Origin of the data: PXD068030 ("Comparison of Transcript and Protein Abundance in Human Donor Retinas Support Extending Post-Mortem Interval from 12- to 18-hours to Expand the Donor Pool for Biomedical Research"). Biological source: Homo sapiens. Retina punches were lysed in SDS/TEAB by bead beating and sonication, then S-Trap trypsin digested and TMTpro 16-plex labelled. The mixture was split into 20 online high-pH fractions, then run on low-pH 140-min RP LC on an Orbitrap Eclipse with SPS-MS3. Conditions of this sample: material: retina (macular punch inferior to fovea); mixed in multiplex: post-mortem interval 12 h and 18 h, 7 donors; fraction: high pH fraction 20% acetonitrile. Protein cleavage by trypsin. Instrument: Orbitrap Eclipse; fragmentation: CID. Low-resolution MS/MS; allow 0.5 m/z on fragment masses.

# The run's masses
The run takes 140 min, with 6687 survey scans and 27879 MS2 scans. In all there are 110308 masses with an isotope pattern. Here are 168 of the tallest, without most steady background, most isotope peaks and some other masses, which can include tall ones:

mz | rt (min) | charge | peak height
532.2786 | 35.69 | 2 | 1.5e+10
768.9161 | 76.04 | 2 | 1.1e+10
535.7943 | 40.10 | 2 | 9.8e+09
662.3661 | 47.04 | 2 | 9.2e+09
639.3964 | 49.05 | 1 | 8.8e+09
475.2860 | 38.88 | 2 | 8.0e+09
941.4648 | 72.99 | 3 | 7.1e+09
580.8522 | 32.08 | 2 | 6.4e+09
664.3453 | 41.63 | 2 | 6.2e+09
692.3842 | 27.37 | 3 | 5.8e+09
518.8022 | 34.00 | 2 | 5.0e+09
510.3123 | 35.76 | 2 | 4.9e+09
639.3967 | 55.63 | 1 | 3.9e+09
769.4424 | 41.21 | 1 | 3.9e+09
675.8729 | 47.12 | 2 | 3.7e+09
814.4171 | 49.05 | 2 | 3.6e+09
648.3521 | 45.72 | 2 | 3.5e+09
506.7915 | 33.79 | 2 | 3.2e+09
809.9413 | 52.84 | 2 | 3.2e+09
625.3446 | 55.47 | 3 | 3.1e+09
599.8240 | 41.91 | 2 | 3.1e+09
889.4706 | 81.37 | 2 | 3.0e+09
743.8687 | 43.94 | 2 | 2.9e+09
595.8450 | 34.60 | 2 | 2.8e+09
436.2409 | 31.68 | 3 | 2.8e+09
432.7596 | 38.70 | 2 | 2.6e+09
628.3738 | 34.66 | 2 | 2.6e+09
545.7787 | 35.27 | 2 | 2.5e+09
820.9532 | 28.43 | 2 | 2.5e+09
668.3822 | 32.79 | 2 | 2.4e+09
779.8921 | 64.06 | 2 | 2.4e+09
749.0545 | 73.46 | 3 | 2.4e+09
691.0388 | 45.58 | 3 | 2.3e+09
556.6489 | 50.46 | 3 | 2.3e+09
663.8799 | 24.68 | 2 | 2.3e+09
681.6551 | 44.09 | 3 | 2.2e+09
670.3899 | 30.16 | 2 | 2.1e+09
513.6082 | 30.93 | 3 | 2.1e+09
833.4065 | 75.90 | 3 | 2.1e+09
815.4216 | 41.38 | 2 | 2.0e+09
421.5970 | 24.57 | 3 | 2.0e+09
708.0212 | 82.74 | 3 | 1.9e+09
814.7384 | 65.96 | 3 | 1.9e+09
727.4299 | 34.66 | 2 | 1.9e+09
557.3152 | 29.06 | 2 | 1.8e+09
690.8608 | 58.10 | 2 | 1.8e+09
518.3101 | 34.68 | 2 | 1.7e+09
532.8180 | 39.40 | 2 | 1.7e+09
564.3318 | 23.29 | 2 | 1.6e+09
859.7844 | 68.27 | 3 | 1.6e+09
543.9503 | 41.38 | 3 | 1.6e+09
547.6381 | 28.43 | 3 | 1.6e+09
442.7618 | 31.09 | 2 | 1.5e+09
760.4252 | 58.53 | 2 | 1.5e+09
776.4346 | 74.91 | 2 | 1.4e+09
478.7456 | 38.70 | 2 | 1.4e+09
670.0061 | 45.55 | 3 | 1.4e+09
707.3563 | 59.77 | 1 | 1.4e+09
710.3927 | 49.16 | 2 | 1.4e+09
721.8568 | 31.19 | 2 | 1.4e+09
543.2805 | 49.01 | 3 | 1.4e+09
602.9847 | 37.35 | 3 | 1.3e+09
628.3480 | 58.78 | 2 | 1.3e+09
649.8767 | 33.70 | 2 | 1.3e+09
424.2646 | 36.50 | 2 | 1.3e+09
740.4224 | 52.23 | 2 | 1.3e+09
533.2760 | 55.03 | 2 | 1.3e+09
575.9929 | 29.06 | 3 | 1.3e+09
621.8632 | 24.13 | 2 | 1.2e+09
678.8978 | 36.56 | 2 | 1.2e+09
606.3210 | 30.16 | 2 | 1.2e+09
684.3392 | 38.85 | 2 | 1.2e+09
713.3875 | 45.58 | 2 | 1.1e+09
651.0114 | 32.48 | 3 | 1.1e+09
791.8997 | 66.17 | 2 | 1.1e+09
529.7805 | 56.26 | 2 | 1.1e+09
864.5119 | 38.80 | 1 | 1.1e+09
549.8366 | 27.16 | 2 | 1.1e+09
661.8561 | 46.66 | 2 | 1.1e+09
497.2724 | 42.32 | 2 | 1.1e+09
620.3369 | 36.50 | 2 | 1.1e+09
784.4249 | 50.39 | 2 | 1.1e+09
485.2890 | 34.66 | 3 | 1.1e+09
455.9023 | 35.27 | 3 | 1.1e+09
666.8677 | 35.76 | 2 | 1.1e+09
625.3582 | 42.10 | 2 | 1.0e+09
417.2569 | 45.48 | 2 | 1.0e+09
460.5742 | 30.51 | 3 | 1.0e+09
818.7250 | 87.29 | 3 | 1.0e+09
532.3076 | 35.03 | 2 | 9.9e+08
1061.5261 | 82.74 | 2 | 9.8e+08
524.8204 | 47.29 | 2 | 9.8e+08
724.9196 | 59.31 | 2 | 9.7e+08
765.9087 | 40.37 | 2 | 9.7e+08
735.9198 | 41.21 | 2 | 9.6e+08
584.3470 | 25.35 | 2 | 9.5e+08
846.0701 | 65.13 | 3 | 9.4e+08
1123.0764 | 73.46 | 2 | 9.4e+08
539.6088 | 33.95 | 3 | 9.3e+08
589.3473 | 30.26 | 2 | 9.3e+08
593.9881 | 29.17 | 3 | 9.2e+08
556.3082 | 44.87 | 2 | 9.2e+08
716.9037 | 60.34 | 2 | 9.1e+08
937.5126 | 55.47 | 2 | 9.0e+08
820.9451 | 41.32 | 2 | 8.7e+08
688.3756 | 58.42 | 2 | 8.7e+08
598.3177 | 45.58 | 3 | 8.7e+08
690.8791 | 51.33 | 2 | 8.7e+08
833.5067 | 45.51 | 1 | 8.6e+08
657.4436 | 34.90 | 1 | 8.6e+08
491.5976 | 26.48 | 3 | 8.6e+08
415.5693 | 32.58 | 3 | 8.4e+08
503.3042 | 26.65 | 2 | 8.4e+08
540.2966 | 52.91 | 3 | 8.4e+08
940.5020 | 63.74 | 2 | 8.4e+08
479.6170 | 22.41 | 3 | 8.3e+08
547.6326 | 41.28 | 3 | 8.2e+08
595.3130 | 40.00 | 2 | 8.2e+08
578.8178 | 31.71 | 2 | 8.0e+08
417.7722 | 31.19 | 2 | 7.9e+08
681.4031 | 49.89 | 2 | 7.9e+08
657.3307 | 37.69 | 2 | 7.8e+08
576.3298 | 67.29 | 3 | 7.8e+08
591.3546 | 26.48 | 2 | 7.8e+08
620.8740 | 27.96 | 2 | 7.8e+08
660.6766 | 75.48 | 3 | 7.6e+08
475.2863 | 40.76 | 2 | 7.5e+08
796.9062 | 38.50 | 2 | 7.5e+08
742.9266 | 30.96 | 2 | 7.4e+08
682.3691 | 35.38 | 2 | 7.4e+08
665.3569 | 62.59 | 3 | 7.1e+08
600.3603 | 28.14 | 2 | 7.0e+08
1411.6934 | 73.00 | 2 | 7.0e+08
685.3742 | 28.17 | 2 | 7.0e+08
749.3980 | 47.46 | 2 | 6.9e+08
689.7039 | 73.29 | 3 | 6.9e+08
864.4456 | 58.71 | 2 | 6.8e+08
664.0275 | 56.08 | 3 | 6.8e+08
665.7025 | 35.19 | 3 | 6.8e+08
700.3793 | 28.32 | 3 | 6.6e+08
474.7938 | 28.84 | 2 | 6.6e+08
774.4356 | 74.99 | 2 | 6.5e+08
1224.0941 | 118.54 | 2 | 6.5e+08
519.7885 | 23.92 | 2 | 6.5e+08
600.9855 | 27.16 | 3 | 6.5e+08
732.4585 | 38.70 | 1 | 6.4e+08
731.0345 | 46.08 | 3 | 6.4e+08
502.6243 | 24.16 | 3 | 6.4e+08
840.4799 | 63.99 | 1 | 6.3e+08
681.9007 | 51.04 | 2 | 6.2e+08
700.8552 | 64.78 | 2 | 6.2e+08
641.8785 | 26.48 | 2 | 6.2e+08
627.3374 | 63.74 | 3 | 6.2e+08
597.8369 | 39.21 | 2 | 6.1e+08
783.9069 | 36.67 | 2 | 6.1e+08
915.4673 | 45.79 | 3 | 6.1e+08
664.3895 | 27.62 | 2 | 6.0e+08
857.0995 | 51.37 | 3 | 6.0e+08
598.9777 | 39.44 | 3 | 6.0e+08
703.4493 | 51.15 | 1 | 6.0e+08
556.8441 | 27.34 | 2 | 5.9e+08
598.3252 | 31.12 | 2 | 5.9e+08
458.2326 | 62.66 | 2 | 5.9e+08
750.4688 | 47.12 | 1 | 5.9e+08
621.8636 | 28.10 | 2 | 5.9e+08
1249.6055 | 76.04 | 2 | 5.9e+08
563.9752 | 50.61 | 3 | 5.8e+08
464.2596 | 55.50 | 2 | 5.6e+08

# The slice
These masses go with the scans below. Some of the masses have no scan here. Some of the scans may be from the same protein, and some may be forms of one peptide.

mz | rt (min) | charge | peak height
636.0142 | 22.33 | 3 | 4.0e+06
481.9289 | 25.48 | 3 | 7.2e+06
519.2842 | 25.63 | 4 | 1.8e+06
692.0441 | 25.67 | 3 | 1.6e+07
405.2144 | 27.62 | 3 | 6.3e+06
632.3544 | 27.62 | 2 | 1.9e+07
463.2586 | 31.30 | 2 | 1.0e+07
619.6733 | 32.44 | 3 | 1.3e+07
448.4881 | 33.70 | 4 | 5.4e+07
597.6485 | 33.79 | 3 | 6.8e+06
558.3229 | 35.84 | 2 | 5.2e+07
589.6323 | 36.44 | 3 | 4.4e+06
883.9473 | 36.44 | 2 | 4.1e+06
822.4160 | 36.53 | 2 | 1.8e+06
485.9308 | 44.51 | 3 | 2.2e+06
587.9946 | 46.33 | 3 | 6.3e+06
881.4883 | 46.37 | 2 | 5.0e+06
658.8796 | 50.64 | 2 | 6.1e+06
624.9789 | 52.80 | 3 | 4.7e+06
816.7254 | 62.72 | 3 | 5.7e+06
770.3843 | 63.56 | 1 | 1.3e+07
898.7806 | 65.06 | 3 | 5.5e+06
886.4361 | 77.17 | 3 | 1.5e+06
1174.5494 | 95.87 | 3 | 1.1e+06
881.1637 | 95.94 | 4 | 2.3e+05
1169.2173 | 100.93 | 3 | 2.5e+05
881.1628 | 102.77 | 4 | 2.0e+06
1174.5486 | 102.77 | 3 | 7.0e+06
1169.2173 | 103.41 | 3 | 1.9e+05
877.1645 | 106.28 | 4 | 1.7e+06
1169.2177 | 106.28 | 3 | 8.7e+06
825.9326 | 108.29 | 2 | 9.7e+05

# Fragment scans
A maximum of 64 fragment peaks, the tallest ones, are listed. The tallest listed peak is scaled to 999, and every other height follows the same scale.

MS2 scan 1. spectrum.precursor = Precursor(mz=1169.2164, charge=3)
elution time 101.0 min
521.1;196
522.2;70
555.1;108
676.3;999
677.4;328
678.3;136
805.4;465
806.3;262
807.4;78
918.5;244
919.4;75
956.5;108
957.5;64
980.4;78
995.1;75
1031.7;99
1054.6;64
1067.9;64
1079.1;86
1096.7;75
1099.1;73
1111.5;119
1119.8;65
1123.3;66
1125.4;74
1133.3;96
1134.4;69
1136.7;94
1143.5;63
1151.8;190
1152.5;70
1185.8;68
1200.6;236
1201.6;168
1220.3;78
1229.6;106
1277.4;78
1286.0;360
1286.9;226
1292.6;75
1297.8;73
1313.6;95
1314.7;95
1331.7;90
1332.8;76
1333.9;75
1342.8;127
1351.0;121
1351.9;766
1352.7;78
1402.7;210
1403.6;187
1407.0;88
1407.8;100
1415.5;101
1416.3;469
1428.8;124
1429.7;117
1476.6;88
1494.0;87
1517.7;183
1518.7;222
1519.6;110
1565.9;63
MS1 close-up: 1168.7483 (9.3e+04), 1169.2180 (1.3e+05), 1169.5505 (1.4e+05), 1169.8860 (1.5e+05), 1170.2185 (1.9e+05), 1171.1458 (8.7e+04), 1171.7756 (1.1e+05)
Top candidate: (tmtpro)-TQQFFDEMADPDLLEESSSLLEPSEMGR (0.90)
Matched peaks: y6 at 676.3; y7 at 805.4; y8 at 918.5; y9 at 1031.7; y12 at 1292.6; y18(2+) at 995.1; b5 at 956.5; b7 at 1200.6; b8 at 1331.7; b9 at 1402.7; b10 at 1517.7; b22(2+) at 1415.5; y20-18(2+) at 1079.1; b6-17 at 1054.6; b8-18 at 1313.6; b8-17 at 1314.7; b20-18(2+) at 1286.0; b22-18(2+) at 1407.0; y6 13C at 677.4; y7 13C at 806.3; y8 13C at 919.4; b5 13C at 957.5; b7 13C at 1201.6; b8 13C at 1332.8

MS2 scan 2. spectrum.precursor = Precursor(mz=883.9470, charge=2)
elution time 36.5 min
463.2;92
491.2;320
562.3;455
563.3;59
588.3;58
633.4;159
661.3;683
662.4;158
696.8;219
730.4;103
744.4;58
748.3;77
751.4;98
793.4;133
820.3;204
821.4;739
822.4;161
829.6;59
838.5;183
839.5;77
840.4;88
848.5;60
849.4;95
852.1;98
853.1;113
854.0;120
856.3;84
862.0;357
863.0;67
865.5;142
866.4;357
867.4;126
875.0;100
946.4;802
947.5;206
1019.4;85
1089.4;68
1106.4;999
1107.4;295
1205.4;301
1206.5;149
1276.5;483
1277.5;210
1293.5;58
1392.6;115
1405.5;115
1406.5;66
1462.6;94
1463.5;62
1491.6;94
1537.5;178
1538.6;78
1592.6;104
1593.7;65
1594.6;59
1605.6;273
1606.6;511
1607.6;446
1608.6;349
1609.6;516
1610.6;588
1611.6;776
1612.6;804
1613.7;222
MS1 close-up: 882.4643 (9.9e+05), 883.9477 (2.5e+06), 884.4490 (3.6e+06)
Top candidate: (tmtpro)-GEAVC(cam)PTC(cam)NVVTR (0.99)
Matched peaks: y5 at 588.3; y6 at 748.3; y7 at 849.4; y8 at 946.4; y9 at 1106.4; y10 at 1205.4; y11 at 1276.5; y12 at 1405.5; b2 at 491.2; b3 at 562.3; b4 at 661.3; b5 at 821.4; b7 at 1019.4; b9 at 1293.5; b10 at 1392.6; b11 at 1491.6; b12 at 1592.6; y6-18 at 730.4; y9-17 at 1089.4; a2 at 463.2; a4 at 633.4; a5 at 793.4; precursor-18(2+) at 875.0; b3 13C at 563.3; b4 13C at 662.4; b5 13C at 822.4; y8 13C at 947.5; y9 13C at 1107.4; y10 13C at 1206.5; y11 13C at 1277.5; y12 13C at 1406.5; b12 13C at 1593.7

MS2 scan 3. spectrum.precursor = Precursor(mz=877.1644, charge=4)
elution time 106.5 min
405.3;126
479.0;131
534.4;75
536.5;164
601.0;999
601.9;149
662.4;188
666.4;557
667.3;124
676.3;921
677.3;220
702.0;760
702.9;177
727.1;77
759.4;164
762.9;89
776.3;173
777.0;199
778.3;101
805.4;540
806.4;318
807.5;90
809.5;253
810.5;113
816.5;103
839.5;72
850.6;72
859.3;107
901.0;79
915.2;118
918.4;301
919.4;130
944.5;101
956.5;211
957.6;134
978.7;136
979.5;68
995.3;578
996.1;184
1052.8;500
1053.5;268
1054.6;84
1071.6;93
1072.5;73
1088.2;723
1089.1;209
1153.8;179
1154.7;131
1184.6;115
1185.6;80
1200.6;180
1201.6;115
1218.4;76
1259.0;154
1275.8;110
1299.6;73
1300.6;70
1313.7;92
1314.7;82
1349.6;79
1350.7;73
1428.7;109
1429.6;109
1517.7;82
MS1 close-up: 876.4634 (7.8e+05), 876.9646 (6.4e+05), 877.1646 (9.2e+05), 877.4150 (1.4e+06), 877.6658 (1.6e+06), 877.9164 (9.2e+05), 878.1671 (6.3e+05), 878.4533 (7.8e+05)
Same neutral mass as scan 1, at another charge, but 5 min later. Shared peaks include scan 1's b5, b7, b10, y6, y7, y8 and y18(2+).
Top candidate: (tmtpro)-TQQFFDEMADPDLLEESSSLLEPSEMGR (0.90)
Matched peaks: y6 at 676.3; y7 at 805.4; y8 at 918.4; y14(2+) at 776.3; y18(2+) at 995.3; y19(2+) at 1052.8; y20(2+) at 1088.2; y21(2+) at 1153.8; y22(2+) at 1218.4; y23(2+) at 1275.8; b2 at 534.4; b3 at 662.4; b4 at 809.5; b4(2+) at 405.3; b5 at 956.5; b6 at 1071.6; b7 at 1200.6; b7(2+) at 601.0; b8(2+) at 666.4; b9(2+) at 702.0; b10 at 1517.7; b14(2+) at 978.7; b6-18 at 1053.5; b8-18 at 1313.7; y6 13C at 677.3; y7 13C at 806.4; b4 13C at 810.5; y8 13C at 919.4; b5 13C at 957.6; b6 13C at 1072.5; b7 13C at 1201.6; b8-18 13C at 1314.7

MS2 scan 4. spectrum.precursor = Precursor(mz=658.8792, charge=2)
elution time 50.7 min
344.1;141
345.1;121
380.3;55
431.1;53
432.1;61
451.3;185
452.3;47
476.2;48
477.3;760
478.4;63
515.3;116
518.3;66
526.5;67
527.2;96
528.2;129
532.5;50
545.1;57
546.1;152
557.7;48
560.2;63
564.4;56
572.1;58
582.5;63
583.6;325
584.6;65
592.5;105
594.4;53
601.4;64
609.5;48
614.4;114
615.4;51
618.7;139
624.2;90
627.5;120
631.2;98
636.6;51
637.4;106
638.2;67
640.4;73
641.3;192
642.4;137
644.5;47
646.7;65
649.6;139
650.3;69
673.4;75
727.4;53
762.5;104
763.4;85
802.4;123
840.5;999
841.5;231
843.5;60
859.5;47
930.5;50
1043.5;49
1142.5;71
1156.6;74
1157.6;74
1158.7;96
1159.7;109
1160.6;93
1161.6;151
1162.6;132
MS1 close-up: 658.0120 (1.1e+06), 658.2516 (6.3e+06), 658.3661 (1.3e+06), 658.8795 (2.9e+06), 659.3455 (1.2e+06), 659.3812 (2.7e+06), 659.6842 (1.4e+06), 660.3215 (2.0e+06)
Top candidate: (tmtpro)-GDPVEQLVR (0.99)
Matched peaks: y4 at 515.3; y5 at 644.5; y7 at 840.5; b2 at 477.3; b4 at 673.4; b5 at 802.4; b6 at 930.5; b7 at 1043.5; b8 at 1142.5; a3 at 546.1; y7 13C at 841.5

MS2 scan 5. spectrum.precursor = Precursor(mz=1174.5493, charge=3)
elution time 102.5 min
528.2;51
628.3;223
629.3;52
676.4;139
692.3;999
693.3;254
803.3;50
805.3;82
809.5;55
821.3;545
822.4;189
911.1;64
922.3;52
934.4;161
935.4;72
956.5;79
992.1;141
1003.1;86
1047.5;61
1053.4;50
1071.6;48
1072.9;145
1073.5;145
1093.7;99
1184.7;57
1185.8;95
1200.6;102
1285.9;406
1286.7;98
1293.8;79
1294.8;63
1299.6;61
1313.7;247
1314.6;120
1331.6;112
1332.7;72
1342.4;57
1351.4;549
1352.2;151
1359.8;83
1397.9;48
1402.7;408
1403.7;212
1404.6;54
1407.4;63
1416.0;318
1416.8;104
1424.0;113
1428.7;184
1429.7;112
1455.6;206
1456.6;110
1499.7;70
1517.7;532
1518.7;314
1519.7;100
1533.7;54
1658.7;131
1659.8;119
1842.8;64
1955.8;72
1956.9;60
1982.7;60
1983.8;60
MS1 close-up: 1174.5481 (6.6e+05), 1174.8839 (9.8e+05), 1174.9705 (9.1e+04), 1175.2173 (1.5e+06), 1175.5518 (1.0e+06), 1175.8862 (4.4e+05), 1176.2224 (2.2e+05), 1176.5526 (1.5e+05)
Compared with scan 3, this peptide measures about 16.00 Da heavier. Shared peaks include scan 3's b4, b5, b6, b7 and b10. Moved by the same mass, divided by the ion's charge: scan 3's y6 to 692.3, y7 to 821.3, y8 to 934.4, y18(2+) to 1003.1.
Top candidate: (tmtpro)-TQQFFDEMADPDLLEESSSLLEPSEM(ox)GR (0.90)
Matched peaks: y6 at 692.3; y7 at 821.3; y8 at 934.4; y9 at 1047.5; y18(2+) at 1003.1; b4 at 809.5; b5 at 956.5; b6 at 1071.6; b7 at 1200.6; b8 at 1331.6; b9 at 1402.7; b10 at 1517.7; b13 at 1842.8; b14 at 1955.8; b21(2+) at 1351.4; b22(2+) at 1416.0; y7-18 at 803.3; b8-18 at 1313.7; b10-18 at 1499.7; b18-18(2+) at 1185.8; b20-18(2+) at 1285.9; y6 13C at 693.3; y7 13C at 822.4; y8 13C at 935.4; b8 13C at 1332.7; b9 13C at 1403.7; b10 13C at 1518.7; b14 13C at 1956.9

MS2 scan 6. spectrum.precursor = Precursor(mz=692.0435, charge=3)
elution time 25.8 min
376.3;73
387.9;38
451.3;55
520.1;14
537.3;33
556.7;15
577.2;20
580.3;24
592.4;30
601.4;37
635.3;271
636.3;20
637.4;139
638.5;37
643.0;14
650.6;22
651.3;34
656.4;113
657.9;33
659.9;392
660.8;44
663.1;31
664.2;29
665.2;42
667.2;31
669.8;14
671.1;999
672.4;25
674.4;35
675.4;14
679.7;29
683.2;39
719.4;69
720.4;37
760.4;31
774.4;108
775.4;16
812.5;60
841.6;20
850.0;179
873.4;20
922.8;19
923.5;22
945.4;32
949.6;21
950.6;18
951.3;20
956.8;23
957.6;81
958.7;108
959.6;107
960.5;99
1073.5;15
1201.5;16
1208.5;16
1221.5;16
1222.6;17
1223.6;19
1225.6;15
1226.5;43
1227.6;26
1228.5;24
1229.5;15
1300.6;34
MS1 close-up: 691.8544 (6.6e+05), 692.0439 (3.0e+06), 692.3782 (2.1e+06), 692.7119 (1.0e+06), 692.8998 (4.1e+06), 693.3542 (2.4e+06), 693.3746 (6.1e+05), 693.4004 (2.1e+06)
Top candidate: (tmtpro)-APGTEGQQQVHGEK(tmtpro) (0.99)
Matched peaks: y1 at 451.3; y2 at 580.3; y3 at 637.4; y4 at 774.4; y4(2+) at 387.9; y5 at 873.4; y9(2+) at 657.9; y13(2+) at 850.0; b1 at 376.3; b5 at 760.4; b7 at 945.4; b8 at 1073.5; b8(2+) at 537.3; b9 at 1201.5; b9(2+) at 601.4; b10 at 1300.6; b11(2+) at 719.4; b13(2+) at 812.5; b9-18(2+) at 592.4; y3 13C at 638.5; y4 13C at 775.4

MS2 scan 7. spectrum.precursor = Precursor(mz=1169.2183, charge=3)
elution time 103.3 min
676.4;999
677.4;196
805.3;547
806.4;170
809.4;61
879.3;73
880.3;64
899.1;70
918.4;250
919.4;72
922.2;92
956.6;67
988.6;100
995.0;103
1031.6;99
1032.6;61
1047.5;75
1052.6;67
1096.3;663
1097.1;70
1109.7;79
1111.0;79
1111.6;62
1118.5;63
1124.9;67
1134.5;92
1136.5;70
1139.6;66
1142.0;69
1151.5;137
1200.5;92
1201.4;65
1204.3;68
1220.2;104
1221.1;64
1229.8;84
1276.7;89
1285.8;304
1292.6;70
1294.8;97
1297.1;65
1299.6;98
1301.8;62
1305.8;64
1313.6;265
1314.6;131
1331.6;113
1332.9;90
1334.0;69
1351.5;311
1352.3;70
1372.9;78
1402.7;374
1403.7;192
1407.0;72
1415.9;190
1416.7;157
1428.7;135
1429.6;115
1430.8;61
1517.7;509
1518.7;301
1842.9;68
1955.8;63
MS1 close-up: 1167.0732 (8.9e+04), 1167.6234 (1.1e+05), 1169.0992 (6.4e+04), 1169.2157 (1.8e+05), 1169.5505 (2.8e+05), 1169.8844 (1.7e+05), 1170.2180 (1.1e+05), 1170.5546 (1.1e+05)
The same neutral mass as scan 3, at another charge, but 3 min earlier. Shared peaks include that scan's b5, b7, b10, y6, y7, y8, y18(2+) and y19(2+).
Top candidate: (tmtpro)-TQQFFDEMADPDLLEESSSLLEPSEMGR (0.99)
Matched peaks: y6 at 676.4; y7 at 805.3; y8 at 918.4; y9 at 1031.6; y10 at 1118.5; y12 at 1292.6; y18(2+) at 995.0; y19(2+) at 1052.6; b4 at 809.4; b5 at 956.6; b7 at 1200.5; b8 at 1331.6; b9 at 1402.7; b10 at 1517.7; b13 at 1842.9; b13(2+) at 922.2; b14 at 1955.8; b17(2+) at 1151.5; b20(2+) at 1294.8; b21(2+) at 1351.5; b22(2+) at 1415.9; b8-18 at 1313.6; b17-18(2+) at 1142.0; b20-18(2+) at 1285.8; y6 13C at 677.4; y7 13C at 806.4; y8 13C at 919.4; y9 13C at 1032.6; b7 13C at 1201.4; b8-18 13C at 1314.6; b10 13C at 1518.7

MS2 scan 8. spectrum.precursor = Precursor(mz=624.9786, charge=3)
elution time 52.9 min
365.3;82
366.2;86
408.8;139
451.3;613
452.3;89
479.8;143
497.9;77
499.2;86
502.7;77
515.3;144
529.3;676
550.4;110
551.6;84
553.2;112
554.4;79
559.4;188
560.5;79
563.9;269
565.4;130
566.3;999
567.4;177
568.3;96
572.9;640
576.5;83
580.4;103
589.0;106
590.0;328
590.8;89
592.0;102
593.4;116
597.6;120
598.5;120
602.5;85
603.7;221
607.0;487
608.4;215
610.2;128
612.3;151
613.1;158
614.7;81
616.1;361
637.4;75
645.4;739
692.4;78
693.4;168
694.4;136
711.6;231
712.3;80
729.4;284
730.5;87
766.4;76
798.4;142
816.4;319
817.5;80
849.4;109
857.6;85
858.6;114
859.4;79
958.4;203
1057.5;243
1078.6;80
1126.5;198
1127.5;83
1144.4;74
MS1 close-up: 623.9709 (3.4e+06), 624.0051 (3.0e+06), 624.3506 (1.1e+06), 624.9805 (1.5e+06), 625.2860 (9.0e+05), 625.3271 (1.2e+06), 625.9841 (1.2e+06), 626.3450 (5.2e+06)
Top candidate: (tmtpro)-EM(ox)FDDVSYDK(tmtpro) (0.95)
Matched peaks: y1 at 451.3; y2 at 566.3; y3 at 729.4; y4 at 816.4; y4(2+) at 408.8; b5 at 958.4; b5(2+) at 479.8; b6 at 1057.5; b6(2+) at 529.3; b7 at 1144.4; b7(2+) at 572.9; y4-18 at 798.4; b7-18 at 1126.5; b7-18(2+) at 563.9; b8-18(2+) at 645.4; a2 at 553.2; y1 13C at 452.3; y2 13C at 567.4; y3 13C at 730.5; y4 13C at 817.5; b7-18 13C at 1127.5

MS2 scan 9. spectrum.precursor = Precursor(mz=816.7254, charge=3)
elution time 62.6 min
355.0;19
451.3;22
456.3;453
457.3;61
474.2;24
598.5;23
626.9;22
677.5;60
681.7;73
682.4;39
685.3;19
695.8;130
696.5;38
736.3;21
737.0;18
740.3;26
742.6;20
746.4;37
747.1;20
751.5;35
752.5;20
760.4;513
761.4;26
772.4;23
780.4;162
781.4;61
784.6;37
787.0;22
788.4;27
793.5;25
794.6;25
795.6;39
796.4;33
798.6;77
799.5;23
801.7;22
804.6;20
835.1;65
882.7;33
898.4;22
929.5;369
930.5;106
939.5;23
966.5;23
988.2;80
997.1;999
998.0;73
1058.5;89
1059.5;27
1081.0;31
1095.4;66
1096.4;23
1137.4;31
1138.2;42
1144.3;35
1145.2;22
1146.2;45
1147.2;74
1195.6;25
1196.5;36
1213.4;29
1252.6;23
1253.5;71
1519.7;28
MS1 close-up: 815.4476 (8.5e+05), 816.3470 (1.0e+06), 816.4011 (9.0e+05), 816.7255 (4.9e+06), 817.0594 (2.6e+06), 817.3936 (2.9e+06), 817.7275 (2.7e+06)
Top candidate: (tmtpro)-TVC(cam)DWETGHEPFNDPALR (0.99)
Matched peaks: y4 at 456.3; y6 at 685.3; y8 at 929.5; y9 at 1058.5; y10 at 1195.6; y10(2+) at 598.5; y11 at 1252.6; y11(2+) at 626.9; y12(2+) at 677.5; y14(2+) at 835.1; b4 at 780.4; b5 at 966.5; b6 at 1095.4; b7 at 1196.5; b8 at 1253.5; b9(2+) at 695.8; b10 at 1519.7; b10(2+) at 760.4; b13(2+) at 939.5; b14(2+) at 997.1; b16(2+) at 1081.0; y4 13C at 457.3; b4 13C at 781.4; y8 13C at 930.5; y9 13C at 1059.5; b6 13C at 1096.4

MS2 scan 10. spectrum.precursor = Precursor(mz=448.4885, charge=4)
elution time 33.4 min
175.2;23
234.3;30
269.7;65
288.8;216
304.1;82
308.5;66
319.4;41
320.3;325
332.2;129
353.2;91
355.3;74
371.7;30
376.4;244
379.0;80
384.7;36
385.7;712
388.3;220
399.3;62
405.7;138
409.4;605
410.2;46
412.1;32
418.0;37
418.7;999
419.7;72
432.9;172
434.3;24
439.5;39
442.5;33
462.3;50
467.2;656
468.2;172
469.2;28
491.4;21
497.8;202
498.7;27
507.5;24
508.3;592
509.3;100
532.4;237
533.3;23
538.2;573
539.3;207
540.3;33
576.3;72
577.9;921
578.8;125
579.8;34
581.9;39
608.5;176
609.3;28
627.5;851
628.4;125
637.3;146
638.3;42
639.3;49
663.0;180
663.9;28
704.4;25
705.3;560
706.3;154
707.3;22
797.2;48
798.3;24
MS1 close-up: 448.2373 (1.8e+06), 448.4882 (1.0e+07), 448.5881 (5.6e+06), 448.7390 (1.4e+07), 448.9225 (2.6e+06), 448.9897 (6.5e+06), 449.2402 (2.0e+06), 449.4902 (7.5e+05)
Top candidate: (tmtpro)-RDPHLAC(cam)VAYER (0.99)
Matched peaks: y1 at 175.2; y2 at 304.1; y3 at 467.2; y4 at 538.2; y5 at 637.3; y6 at 797.2; y6(2+) at 399.3; y8(2+) at 491.4; y10(2+) at 608.5; b2 at 576.3; b2(2+) at 288.8; b4(2+) at 405.7; b6(2+) at 497.8; b6(3+) at 332.2; b7(2+) at 577.9; b7(3+) at 385.7; b8(2+) at 627.5; b8(3+) at 418.7; b9(2+) at 663.0; y3 13C at 468.2; y4 13C at 539.3; y5 13C at 638.3; y6 13C at 798.3

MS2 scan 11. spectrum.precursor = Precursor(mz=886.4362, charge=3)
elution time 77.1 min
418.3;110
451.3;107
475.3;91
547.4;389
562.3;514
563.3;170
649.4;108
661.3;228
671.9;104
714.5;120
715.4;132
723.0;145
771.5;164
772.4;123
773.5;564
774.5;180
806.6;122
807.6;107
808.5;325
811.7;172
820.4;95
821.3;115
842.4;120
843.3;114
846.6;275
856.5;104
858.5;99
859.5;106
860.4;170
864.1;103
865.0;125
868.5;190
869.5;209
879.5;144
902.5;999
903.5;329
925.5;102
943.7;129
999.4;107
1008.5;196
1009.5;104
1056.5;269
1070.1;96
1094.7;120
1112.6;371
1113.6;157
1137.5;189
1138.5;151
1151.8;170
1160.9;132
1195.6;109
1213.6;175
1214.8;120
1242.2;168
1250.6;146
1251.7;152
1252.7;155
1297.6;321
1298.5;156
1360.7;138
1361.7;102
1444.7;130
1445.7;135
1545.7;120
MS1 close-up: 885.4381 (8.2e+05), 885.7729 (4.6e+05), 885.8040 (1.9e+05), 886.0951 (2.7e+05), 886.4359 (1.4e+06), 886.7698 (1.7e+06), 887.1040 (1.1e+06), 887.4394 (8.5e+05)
Top candidate: (tmtpro)-IEPEEPITFC(cam)EEAFVSHYR (0.99)
Matched peaks: y3 at 475.3; y4 at 562.3; y5 at 661.3; y6 at 808.5; y7 at 879.5; y8 at 1008.5; y9 at 1137.5; y10 at 1297.6; y10(2+) at 649.4; y11 at 1444.7; y11(2+) at 723.0; y12 at 1545.7; y17(2+) at 1056.5; b1 at 418.3; b2 at 547.4; b5 at 902.5; b7 at 1112.6; b8 at 1213.6; b9 at 1360.7; b13(2+) at 925.5; b18(2+) at 1242.2; y14-18(2+) at 869.5; b7-18 at 1094.7; b8-18 at 1195.6; b9-18(2+) or y16(3+) at 671.9; b4 or y12(2+) at 773.5; b6 or b14(2+) at 999.4; y4 13C at 563.3; b5 13C at 903.5; y8 13C at 1009.5; b7 13C at 1113.6; y9 13C at 1138.5; b8 13C at 1214.8; y10 13C at 1298.5; b9 13C at 1361.7; y11 13C at 1445.7

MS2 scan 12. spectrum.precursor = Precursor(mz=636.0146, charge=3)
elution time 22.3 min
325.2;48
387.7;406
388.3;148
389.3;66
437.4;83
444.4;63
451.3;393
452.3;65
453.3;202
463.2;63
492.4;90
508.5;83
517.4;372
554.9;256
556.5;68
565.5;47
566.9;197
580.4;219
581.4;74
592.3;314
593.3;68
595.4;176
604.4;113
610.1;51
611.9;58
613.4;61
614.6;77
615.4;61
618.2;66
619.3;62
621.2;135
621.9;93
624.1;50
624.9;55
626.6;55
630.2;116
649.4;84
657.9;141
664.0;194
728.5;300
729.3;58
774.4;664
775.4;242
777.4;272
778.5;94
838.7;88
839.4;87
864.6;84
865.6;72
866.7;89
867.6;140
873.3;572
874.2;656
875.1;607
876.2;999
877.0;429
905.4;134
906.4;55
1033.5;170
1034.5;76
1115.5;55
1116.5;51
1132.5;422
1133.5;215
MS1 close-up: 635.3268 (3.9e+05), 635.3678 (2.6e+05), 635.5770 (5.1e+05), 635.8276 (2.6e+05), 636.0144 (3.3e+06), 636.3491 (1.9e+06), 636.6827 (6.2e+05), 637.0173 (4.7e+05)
Compared with scan 6, this peptide measures about 168.09 Da lighter. Recurring here: that scan's y1, y2, y4, y4(2+) and y9(2+). Moved by the same mass, divided by the ion's charge: scan 6's b5 to 592.3 (b3 here), b7 to 777.4 (b5 here), b8 to 905.4 (b6 here), b8(2+) to 453.3 (b6(2+) here), b9 to 1033.5 (b7 here).
Top candidate: (tmtpro)-GTEGQQQVHGEK(tmtpro) (0.99)
Matched peaks: y1 at 451.3; y2 at 580.4; y4 at 774.4; y4(2+) at 387.7; y5(2+) at 437.4; y7(2+) at 565.5; y9(2+) at 657.9; b2 at 463.2; b3 at 592.3; b4 at 649.4; b5 at 777.4; b6 at 905.4; b6(2+) at 453.3; b7 at 1033.5; b7(2+) at 517.4; b8 at 1132.5; b8(2+) at 566.9; b10(2+) at 664.0; b11(2+) at 728.5; y6-18(2+) at 492.4; b7-18(2+) at 508.5; b8-17 at 1115.5; precursor-18(3+) at 630.2; y1 13C at 452.3; y2 13C at 581.4; b3 13C at 593.3; y4 13C at 775.4; b5 13C at 778.5; b6 13C at 906.4; b7 13C at 1034.5; b8 13C at 1133.5

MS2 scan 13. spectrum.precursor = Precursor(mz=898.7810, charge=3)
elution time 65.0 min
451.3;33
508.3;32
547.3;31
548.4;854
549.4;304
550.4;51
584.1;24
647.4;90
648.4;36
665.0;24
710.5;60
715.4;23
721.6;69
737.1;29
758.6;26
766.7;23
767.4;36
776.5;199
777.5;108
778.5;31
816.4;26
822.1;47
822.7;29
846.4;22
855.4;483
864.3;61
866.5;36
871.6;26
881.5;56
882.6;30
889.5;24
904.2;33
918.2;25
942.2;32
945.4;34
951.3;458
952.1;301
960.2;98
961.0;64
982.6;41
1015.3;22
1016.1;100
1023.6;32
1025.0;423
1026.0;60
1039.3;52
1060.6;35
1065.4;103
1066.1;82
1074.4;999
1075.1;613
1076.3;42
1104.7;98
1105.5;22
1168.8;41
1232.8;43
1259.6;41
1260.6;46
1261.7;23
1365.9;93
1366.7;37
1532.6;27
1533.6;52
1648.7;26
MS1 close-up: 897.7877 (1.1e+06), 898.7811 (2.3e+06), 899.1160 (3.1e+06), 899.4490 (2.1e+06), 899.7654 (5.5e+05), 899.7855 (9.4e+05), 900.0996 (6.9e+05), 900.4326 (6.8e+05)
Top candidate: (tmtpro)-C(cam)SYTEDAQC(cam)IDGTIEVPK(tmtpro) (0.99)
Matched peaks: y1 at 451.3; y2 at 548.4; y3 at 647.4; y4 at 776.5; y5 at 889.5; b3 at 715.4; b4 at 816.4; b5 at 945.4; b6 at 1060.6; b8 at 1259.6; b10 at 1532.6; b14(2+) at 960.2; b16(2+) at 1074.4; y5-18 at 871.6; b14-18(2+) at 951.3; b16-18(2+) or b16-17(2+) at 1065.4; y2 13C at 549.4; y3 13C at 648.4; y4 13C at 777.5

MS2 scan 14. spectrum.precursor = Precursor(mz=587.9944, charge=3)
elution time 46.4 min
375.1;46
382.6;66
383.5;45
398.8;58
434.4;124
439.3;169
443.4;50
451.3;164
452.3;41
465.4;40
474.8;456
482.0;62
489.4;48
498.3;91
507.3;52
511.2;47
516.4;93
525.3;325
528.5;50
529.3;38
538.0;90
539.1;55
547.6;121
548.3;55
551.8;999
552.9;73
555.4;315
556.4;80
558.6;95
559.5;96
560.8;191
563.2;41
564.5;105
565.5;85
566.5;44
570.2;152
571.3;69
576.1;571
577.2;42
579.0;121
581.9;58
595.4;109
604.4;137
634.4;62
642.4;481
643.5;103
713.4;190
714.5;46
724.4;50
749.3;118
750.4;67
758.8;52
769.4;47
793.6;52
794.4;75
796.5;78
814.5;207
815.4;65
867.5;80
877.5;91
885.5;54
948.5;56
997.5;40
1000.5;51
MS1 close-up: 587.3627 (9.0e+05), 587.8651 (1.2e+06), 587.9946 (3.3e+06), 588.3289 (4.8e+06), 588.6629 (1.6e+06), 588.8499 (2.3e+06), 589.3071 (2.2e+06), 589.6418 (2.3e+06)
Top candidate: (tmtpro)-ELSDQATASPIVAR (0.99)
Matched peaks: y5 at 555.4; y6 at 642.4; y7 at 713.4; y8 at 814.5; y9 at 885.5; y9(2+) at 443.4; y10(2+) at 507.3; b3 at 634.4; b4 at 749.3; b5 at 877.5; b5(2+) at 439.3; b6 at 948.5; b6(2+) at 474.8; b7(2+) at 525.3; b8(2+) at 560.8; b9(2+) at 604.4; b13(2+) at 794.4; y9-18 at 867.5; y10-18(2+) at 498.3; b7-18(2+) at 516.4; b8-18(2+) at 551.8; b9-18(2+) at 595.4; b1 or y9-18(2+) at 434.4; y5 13C at 556.4; y6 13C at 643.5; y7 13C at 714.5; b4 13C at 750.4; y8 13C at 815.4

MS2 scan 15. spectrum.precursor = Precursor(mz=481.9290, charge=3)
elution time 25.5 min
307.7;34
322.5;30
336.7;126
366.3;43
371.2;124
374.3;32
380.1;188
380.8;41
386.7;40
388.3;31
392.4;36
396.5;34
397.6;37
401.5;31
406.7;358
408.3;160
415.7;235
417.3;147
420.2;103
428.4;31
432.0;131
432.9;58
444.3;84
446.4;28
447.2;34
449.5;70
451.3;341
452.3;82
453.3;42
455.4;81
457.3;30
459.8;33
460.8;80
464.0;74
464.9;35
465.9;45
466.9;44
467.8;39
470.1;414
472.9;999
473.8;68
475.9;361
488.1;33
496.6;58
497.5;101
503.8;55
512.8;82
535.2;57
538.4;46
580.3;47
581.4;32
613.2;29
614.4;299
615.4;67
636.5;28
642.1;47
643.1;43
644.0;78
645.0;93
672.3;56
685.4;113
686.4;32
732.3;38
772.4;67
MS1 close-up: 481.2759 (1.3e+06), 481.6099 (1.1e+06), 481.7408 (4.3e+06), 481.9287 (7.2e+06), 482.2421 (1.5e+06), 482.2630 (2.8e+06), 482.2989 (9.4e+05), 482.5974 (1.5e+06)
Top candidate: (tmtpro)-N(deam)DHSAYK(tmtpro) (0.99)
Matched peaks: y1 at 451.3; y2 at 614.4; y3 at 685.4; y4 at 772.4; y5(2+) at 455.4; y6(2+) at 512.8; b1 at 420.2; b2 at 535.2; b3 at 672.3; b4(2+) at 380.1; b5(2+) at 415.7; b6(2+) at 497.5; b4-18(2+) at 371.2; b5-18(2+) at 406.7; precursor-18(3+) at 475.9; y1 13C at 452.3; y2 13C at 615.4; y3 13C at 686.4

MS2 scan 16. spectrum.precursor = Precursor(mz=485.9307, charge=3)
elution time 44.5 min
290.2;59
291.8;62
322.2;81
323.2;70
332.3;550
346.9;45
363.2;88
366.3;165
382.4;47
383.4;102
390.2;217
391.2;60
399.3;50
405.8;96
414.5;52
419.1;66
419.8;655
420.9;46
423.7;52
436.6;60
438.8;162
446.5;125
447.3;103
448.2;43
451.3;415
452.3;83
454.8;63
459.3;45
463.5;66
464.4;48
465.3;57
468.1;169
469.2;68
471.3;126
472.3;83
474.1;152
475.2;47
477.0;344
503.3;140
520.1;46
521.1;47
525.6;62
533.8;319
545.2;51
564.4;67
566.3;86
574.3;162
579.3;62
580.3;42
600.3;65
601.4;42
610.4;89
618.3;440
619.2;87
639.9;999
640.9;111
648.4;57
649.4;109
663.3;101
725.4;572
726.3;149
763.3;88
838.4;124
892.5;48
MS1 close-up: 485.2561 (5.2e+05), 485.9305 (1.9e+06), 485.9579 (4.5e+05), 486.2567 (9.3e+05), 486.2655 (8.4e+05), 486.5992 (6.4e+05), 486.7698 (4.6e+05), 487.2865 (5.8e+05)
Top candidate: (tmtpro)-AAYDIEVNTR (0.99)
Matched peaks: y3 at 390.2; y5 at 618.3; y6(2+) at 366.3; y7(2+) at 423.7; b3 at 610.4; b4 at 725.4; b5 at 838.4; b5(2+) at 419.8; b7(2+) at 533.8; y4-18 at 471.3; y5-18 at 600.3; y3 13C at 391.2; y5 13C at 619.2; b4 13C at 726.3

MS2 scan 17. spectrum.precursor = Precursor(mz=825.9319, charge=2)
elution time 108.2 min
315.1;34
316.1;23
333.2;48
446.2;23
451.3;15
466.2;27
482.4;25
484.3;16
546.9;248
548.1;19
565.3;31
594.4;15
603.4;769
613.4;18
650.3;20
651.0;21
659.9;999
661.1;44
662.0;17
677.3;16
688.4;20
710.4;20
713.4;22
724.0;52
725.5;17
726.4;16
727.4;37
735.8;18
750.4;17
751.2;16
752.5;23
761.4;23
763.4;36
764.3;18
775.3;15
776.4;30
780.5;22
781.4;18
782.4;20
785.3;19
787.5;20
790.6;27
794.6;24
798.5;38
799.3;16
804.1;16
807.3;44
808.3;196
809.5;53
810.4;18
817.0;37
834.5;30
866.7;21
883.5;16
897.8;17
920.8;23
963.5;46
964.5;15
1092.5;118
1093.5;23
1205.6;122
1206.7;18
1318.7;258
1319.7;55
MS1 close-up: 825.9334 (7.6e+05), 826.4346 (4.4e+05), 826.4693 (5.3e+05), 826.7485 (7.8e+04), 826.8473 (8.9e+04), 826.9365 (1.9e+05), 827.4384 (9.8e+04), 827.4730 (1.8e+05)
Top candidate: (tmtpro)-DTELAEELLQW (0.90)
Matched peaks: y2 at 333.2; y3 at 446.2; b3 at 650.3; b4 at 763.4; b5 at 834.5; b6 at 963.5; b7 at 1092.5; b8 at 1205.6; b9 at 1318.7; y2-18 at 315.1; precursor-18(2+) at 817.0; b4 13C at 764.3; b6 13C at 964.5; b7 13C at 1093.5; b8 13C at 1206.7; b9 13C at 1319.7

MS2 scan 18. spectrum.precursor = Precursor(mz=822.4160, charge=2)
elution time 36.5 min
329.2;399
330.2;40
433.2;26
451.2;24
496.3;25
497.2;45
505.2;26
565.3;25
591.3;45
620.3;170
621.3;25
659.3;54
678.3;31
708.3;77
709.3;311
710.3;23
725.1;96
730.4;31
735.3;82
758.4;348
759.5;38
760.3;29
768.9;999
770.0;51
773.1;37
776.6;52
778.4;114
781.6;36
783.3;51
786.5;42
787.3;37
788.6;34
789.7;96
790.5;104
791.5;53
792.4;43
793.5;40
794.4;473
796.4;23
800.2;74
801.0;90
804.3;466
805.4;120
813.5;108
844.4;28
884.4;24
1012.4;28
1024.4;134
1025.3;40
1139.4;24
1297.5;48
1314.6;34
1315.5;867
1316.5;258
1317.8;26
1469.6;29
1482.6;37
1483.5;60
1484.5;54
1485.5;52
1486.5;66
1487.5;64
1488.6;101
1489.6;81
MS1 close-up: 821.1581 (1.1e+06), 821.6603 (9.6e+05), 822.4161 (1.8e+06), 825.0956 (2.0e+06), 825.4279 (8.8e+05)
Top candidate: (tmtpro)-SLDYTQTSDPGR (0.99)
Matched peaks: y3 at 329.2; y9 at 1024.4; y10 at 1139.4; b2 at 505.2; b3 at 620.3; b4 at 783.3; b5 at 884.4; b6 at 1012.4; b9 at 1315.5; b11 at 1469.6; y8-17 at 844.4; b9-18 at 1297.5; precursor-18(2+) at 813.5; b3 13C at 621.3; y9 13C at 1025.3; b9 13C at 1316.5

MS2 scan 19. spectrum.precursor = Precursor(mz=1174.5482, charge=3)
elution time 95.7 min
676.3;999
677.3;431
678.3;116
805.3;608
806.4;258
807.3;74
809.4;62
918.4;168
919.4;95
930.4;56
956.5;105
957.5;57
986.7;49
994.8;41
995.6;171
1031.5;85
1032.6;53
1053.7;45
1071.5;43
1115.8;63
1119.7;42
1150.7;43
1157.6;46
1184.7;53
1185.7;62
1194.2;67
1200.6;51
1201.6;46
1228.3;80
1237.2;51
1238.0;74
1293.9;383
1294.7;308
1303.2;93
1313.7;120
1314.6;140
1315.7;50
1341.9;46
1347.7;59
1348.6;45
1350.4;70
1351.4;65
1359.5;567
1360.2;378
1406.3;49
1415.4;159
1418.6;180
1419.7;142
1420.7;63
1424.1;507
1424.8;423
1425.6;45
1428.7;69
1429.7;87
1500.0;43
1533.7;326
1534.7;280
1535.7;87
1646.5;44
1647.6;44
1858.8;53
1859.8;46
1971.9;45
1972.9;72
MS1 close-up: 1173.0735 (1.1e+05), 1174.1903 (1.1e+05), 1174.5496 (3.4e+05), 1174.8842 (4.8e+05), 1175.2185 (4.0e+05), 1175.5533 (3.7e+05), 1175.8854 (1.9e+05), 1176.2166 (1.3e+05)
The same precursor as scan 5, but 7 min earlier. A modification may sit on another residue here, which would move the fragments between the two sites. The peaks in common include that scan's b4, b5, b6 and b7.
Top candidate: (tmtpro)-TQQFFDEM(ox)ADPDLLEESSSLLEPSEMGR (0.90)
Matched peaks: y6 at 676.3; y7 at 805.3; y8 at 918.4; y9 at 1031.5; b4 at 809.4; b5 at 956.5; b6 at 1071.5; b7 at 1200.6; b8 at 1347.7; b9 at 1418.6; b10 at 1533.7; b13 at 1858.8; b14 at 1971.9; b21(2+) at 1359.5; b22(2+) at 1424.1; b19-18(2+) at 1237.2; b20-18(2+) at 1293.9; y6 13C at 677.3; y7 13C at 806.4; y8 13C at 919.4; b5 13C at 957.5; y9 13C at 1032.6; b7 13C at 1201.6; b8 13C at 1348.6; b9 13C at 1419.7; b10 13C at 1534.7; b13 13C at 1859.8

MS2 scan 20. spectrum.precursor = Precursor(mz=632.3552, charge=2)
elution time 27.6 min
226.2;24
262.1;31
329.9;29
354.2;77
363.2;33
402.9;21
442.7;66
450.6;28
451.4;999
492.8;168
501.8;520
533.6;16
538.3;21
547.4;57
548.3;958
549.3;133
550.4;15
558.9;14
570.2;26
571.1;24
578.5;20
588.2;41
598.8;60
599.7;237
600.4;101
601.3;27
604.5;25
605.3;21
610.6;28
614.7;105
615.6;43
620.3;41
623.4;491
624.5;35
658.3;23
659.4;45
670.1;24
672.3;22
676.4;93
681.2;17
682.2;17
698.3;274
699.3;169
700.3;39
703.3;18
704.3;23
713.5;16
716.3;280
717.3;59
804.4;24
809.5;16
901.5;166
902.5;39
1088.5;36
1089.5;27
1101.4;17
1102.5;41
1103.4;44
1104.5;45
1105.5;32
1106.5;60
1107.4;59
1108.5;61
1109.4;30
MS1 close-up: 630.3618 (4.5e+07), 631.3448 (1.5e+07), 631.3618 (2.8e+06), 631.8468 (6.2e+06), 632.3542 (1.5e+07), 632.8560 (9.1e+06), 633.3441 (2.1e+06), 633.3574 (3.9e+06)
Top candidate: FNTPQQPK(tmtpro) (0.99)
Matched peaks: y2 at 548.3; y3 at 676.4; y4 at 804.4; y4(2+) at 402.9; y5 at 901.5; y6(2+) at 501.8; b2 at 262.1; b3 at 363.2; b5 at 588.2; b6 at 716.3; y3-17 at 659.4; y6-18(2+) at 492.8; b5-18 at 570.2; b6-18 at 698.3; y1 or y5(2+) at 451.4; precursor-18(2+) at 623.4; y2 13C at 549.3; b6 13C at 717.3; y5 13C at 902.5

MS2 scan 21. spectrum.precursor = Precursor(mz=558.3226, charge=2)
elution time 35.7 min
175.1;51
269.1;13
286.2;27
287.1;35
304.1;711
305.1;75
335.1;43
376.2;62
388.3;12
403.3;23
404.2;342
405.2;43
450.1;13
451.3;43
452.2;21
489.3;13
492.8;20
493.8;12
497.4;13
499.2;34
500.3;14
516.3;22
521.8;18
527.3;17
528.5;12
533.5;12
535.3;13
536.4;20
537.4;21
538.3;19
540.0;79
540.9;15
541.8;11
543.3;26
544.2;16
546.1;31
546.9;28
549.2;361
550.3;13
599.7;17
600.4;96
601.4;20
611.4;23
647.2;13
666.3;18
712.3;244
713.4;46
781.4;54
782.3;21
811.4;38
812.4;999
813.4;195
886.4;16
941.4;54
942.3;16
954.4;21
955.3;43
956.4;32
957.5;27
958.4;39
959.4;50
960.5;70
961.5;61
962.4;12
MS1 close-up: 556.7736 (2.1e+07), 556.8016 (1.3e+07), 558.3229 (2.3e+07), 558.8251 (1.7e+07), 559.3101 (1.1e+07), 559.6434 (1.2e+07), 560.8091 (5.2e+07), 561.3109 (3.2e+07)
Top candidate: (tmtpro)-VPVPDER (0.45) / anything else (0.55)
Matched peaks: y1 at 175.1; y2 at 304.1; y4 at 516.3; y6 at 712.3; b1 at 404.2; b3 at 600.4; b5 at 812.4; b6 at 941.4; y2-18 at 286.2; y2-17 at 287.1; y4-17 at 499.2; a1 at 376.2; precursor-18(2+) at 549.2; b1 13C at 405.2; y4-17 13C at 500.3; b3 13C at 601.4; y6 13C at 713.4; b5 13C at 813.4; b6 13C at 942.3

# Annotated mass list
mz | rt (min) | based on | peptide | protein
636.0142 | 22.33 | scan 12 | (tmtpro)-GTEGQQQVHGEK(tmtpro) | FAIM2
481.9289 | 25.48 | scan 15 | (tmtpro)-N(deam)DHSAYK(tmtpro) | CYFIP1 (or a close relative)
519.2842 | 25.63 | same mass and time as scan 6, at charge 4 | (tmtpro)-APGTEGQQQVHGEK(tmtpro) | FAIM2
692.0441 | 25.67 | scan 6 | (tmtpro)-APGTEGQQQVHGEK(tmtpro) | FAIM2
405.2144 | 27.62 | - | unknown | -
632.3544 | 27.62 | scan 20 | FNTPQQPK(tmtpro) | OLA1
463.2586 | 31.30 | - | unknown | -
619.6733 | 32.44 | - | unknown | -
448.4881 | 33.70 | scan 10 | (tmtpro)-RDPHLAC(cam)VAYER | CLTC (or a close relative)
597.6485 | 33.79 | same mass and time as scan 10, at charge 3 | (tmtpro)-RDPHLAC(cam)VAYER | CLTC (or a close relative)
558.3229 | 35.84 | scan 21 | (tmtpro)-VPVPDER (only a guess) | OLA1, if the peptide is right
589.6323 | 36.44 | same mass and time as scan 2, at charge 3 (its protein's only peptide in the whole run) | (tmtpro)-GEAVC(cam)PTC(cam)NVVTR | ZNF512B (rests on one peptide)
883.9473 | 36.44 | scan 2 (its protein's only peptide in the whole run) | (tmtpro)-GEAVC(cam)PTC(cam)NVVTR | ZNF512B (rests on one peptide)
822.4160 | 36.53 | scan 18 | (tmtpro)-SLDYTQTSDPGR | RMDN3
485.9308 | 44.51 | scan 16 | (tmtpro)-AAYDIEVNTR | FLOT1
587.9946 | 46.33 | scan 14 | (tmtpro)-ELSDQATASPIVAR | WDR44
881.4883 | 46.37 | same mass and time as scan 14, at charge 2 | (tmtpro)-ELSDQATASPIVAR | WDR44
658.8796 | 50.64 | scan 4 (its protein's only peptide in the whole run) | (tmtpro)-GDPVEQLVR | TNS2 (rests on one peptide)
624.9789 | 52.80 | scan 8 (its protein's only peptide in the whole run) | (tmtpro)-EM(ox)FDDVSYDK(tmtpro) | ERAP1 (rests on one peptide)
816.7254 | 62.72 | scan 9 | (tmtpro)-TVC(cam)DWETGHEPFNDPALR | CYFIP1
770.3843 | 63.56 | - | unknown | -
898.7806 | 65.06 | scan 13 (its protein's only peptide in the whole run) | (tmtpro)-C(cam)SYTEDAQC(cam)IDGTIEVPK(tmtpro) | APOH (rests on one peptide)
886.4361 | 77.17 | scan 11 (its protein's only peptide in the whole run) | (tmtpro)-IEPEEPITFC(cam)EEAFVSHYR | DENND1A (rests on one peptide)
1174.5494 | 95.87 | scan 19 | (tmtpro)-TQQFFDEM(ox)ADPDLLEESSSLLEPSEMGR | ATP6V0A1
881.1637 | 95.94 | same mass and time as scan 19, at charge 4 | (tmtpro)-TQQFFDEM(ox)ADPDLLEESSSLLEPSEMGR | ATP6V0A1
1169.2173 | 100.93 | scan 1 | (tmtpro)-TQQFFDEMADPDLLEESSSLLEPSEMGR | ATP6V0A1
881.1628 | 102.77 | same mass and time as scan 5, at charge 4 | (tmtpro)-TQQFFDEMADPDLLEESSSLLEPSEM(ox)GR | ATP6V0A1
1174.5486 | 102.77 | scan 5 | (tmtpro)-TQQFFDEMADPDLLEESSSLLEPSEM(ox)GR | ATP6V0A1
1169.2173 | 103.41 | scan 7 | (tmtpro)-TQQFFDEMADPDLLEESSSLLEPSEMGR | ATP6V0A1
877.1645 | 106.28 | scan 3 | (tmtpro)-TQQFFDEMADPDLLEESSSLLEPSEMGR | ATP6V0A1
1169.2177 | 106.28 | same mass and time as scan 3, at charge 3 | (tmtpro)-TQQFFDEMADPDLLEESSSLLEPSEMGR | ATP6V0A1
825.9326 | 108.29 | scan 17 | (tmtpro)-DTELAEELLQW | CLTC

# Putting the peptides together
- Scans 6 and 12: 2 peptides of Protein lifeguard 2 (FAIM2, Q9BWQ8). These scans cover residues 12-25 of its 316 residues.
- Scans 9 and 15: 2 peptides of Cytoplasmic FMR1-interacting protein 1 (CYFIP1, Q7L576). These scans cover residues 183-189 and 517-534 of its 1253 residues. 1 of the peptides could also come from a close relative.
- Scans 10 and 17: 2 peptides of Clathrin heavy chain 1 (CLTC, Q00610). These scans cover residues 912-923 and 1546-1556 of its 1675 residues. 1 of the peptides could also come from a close relative.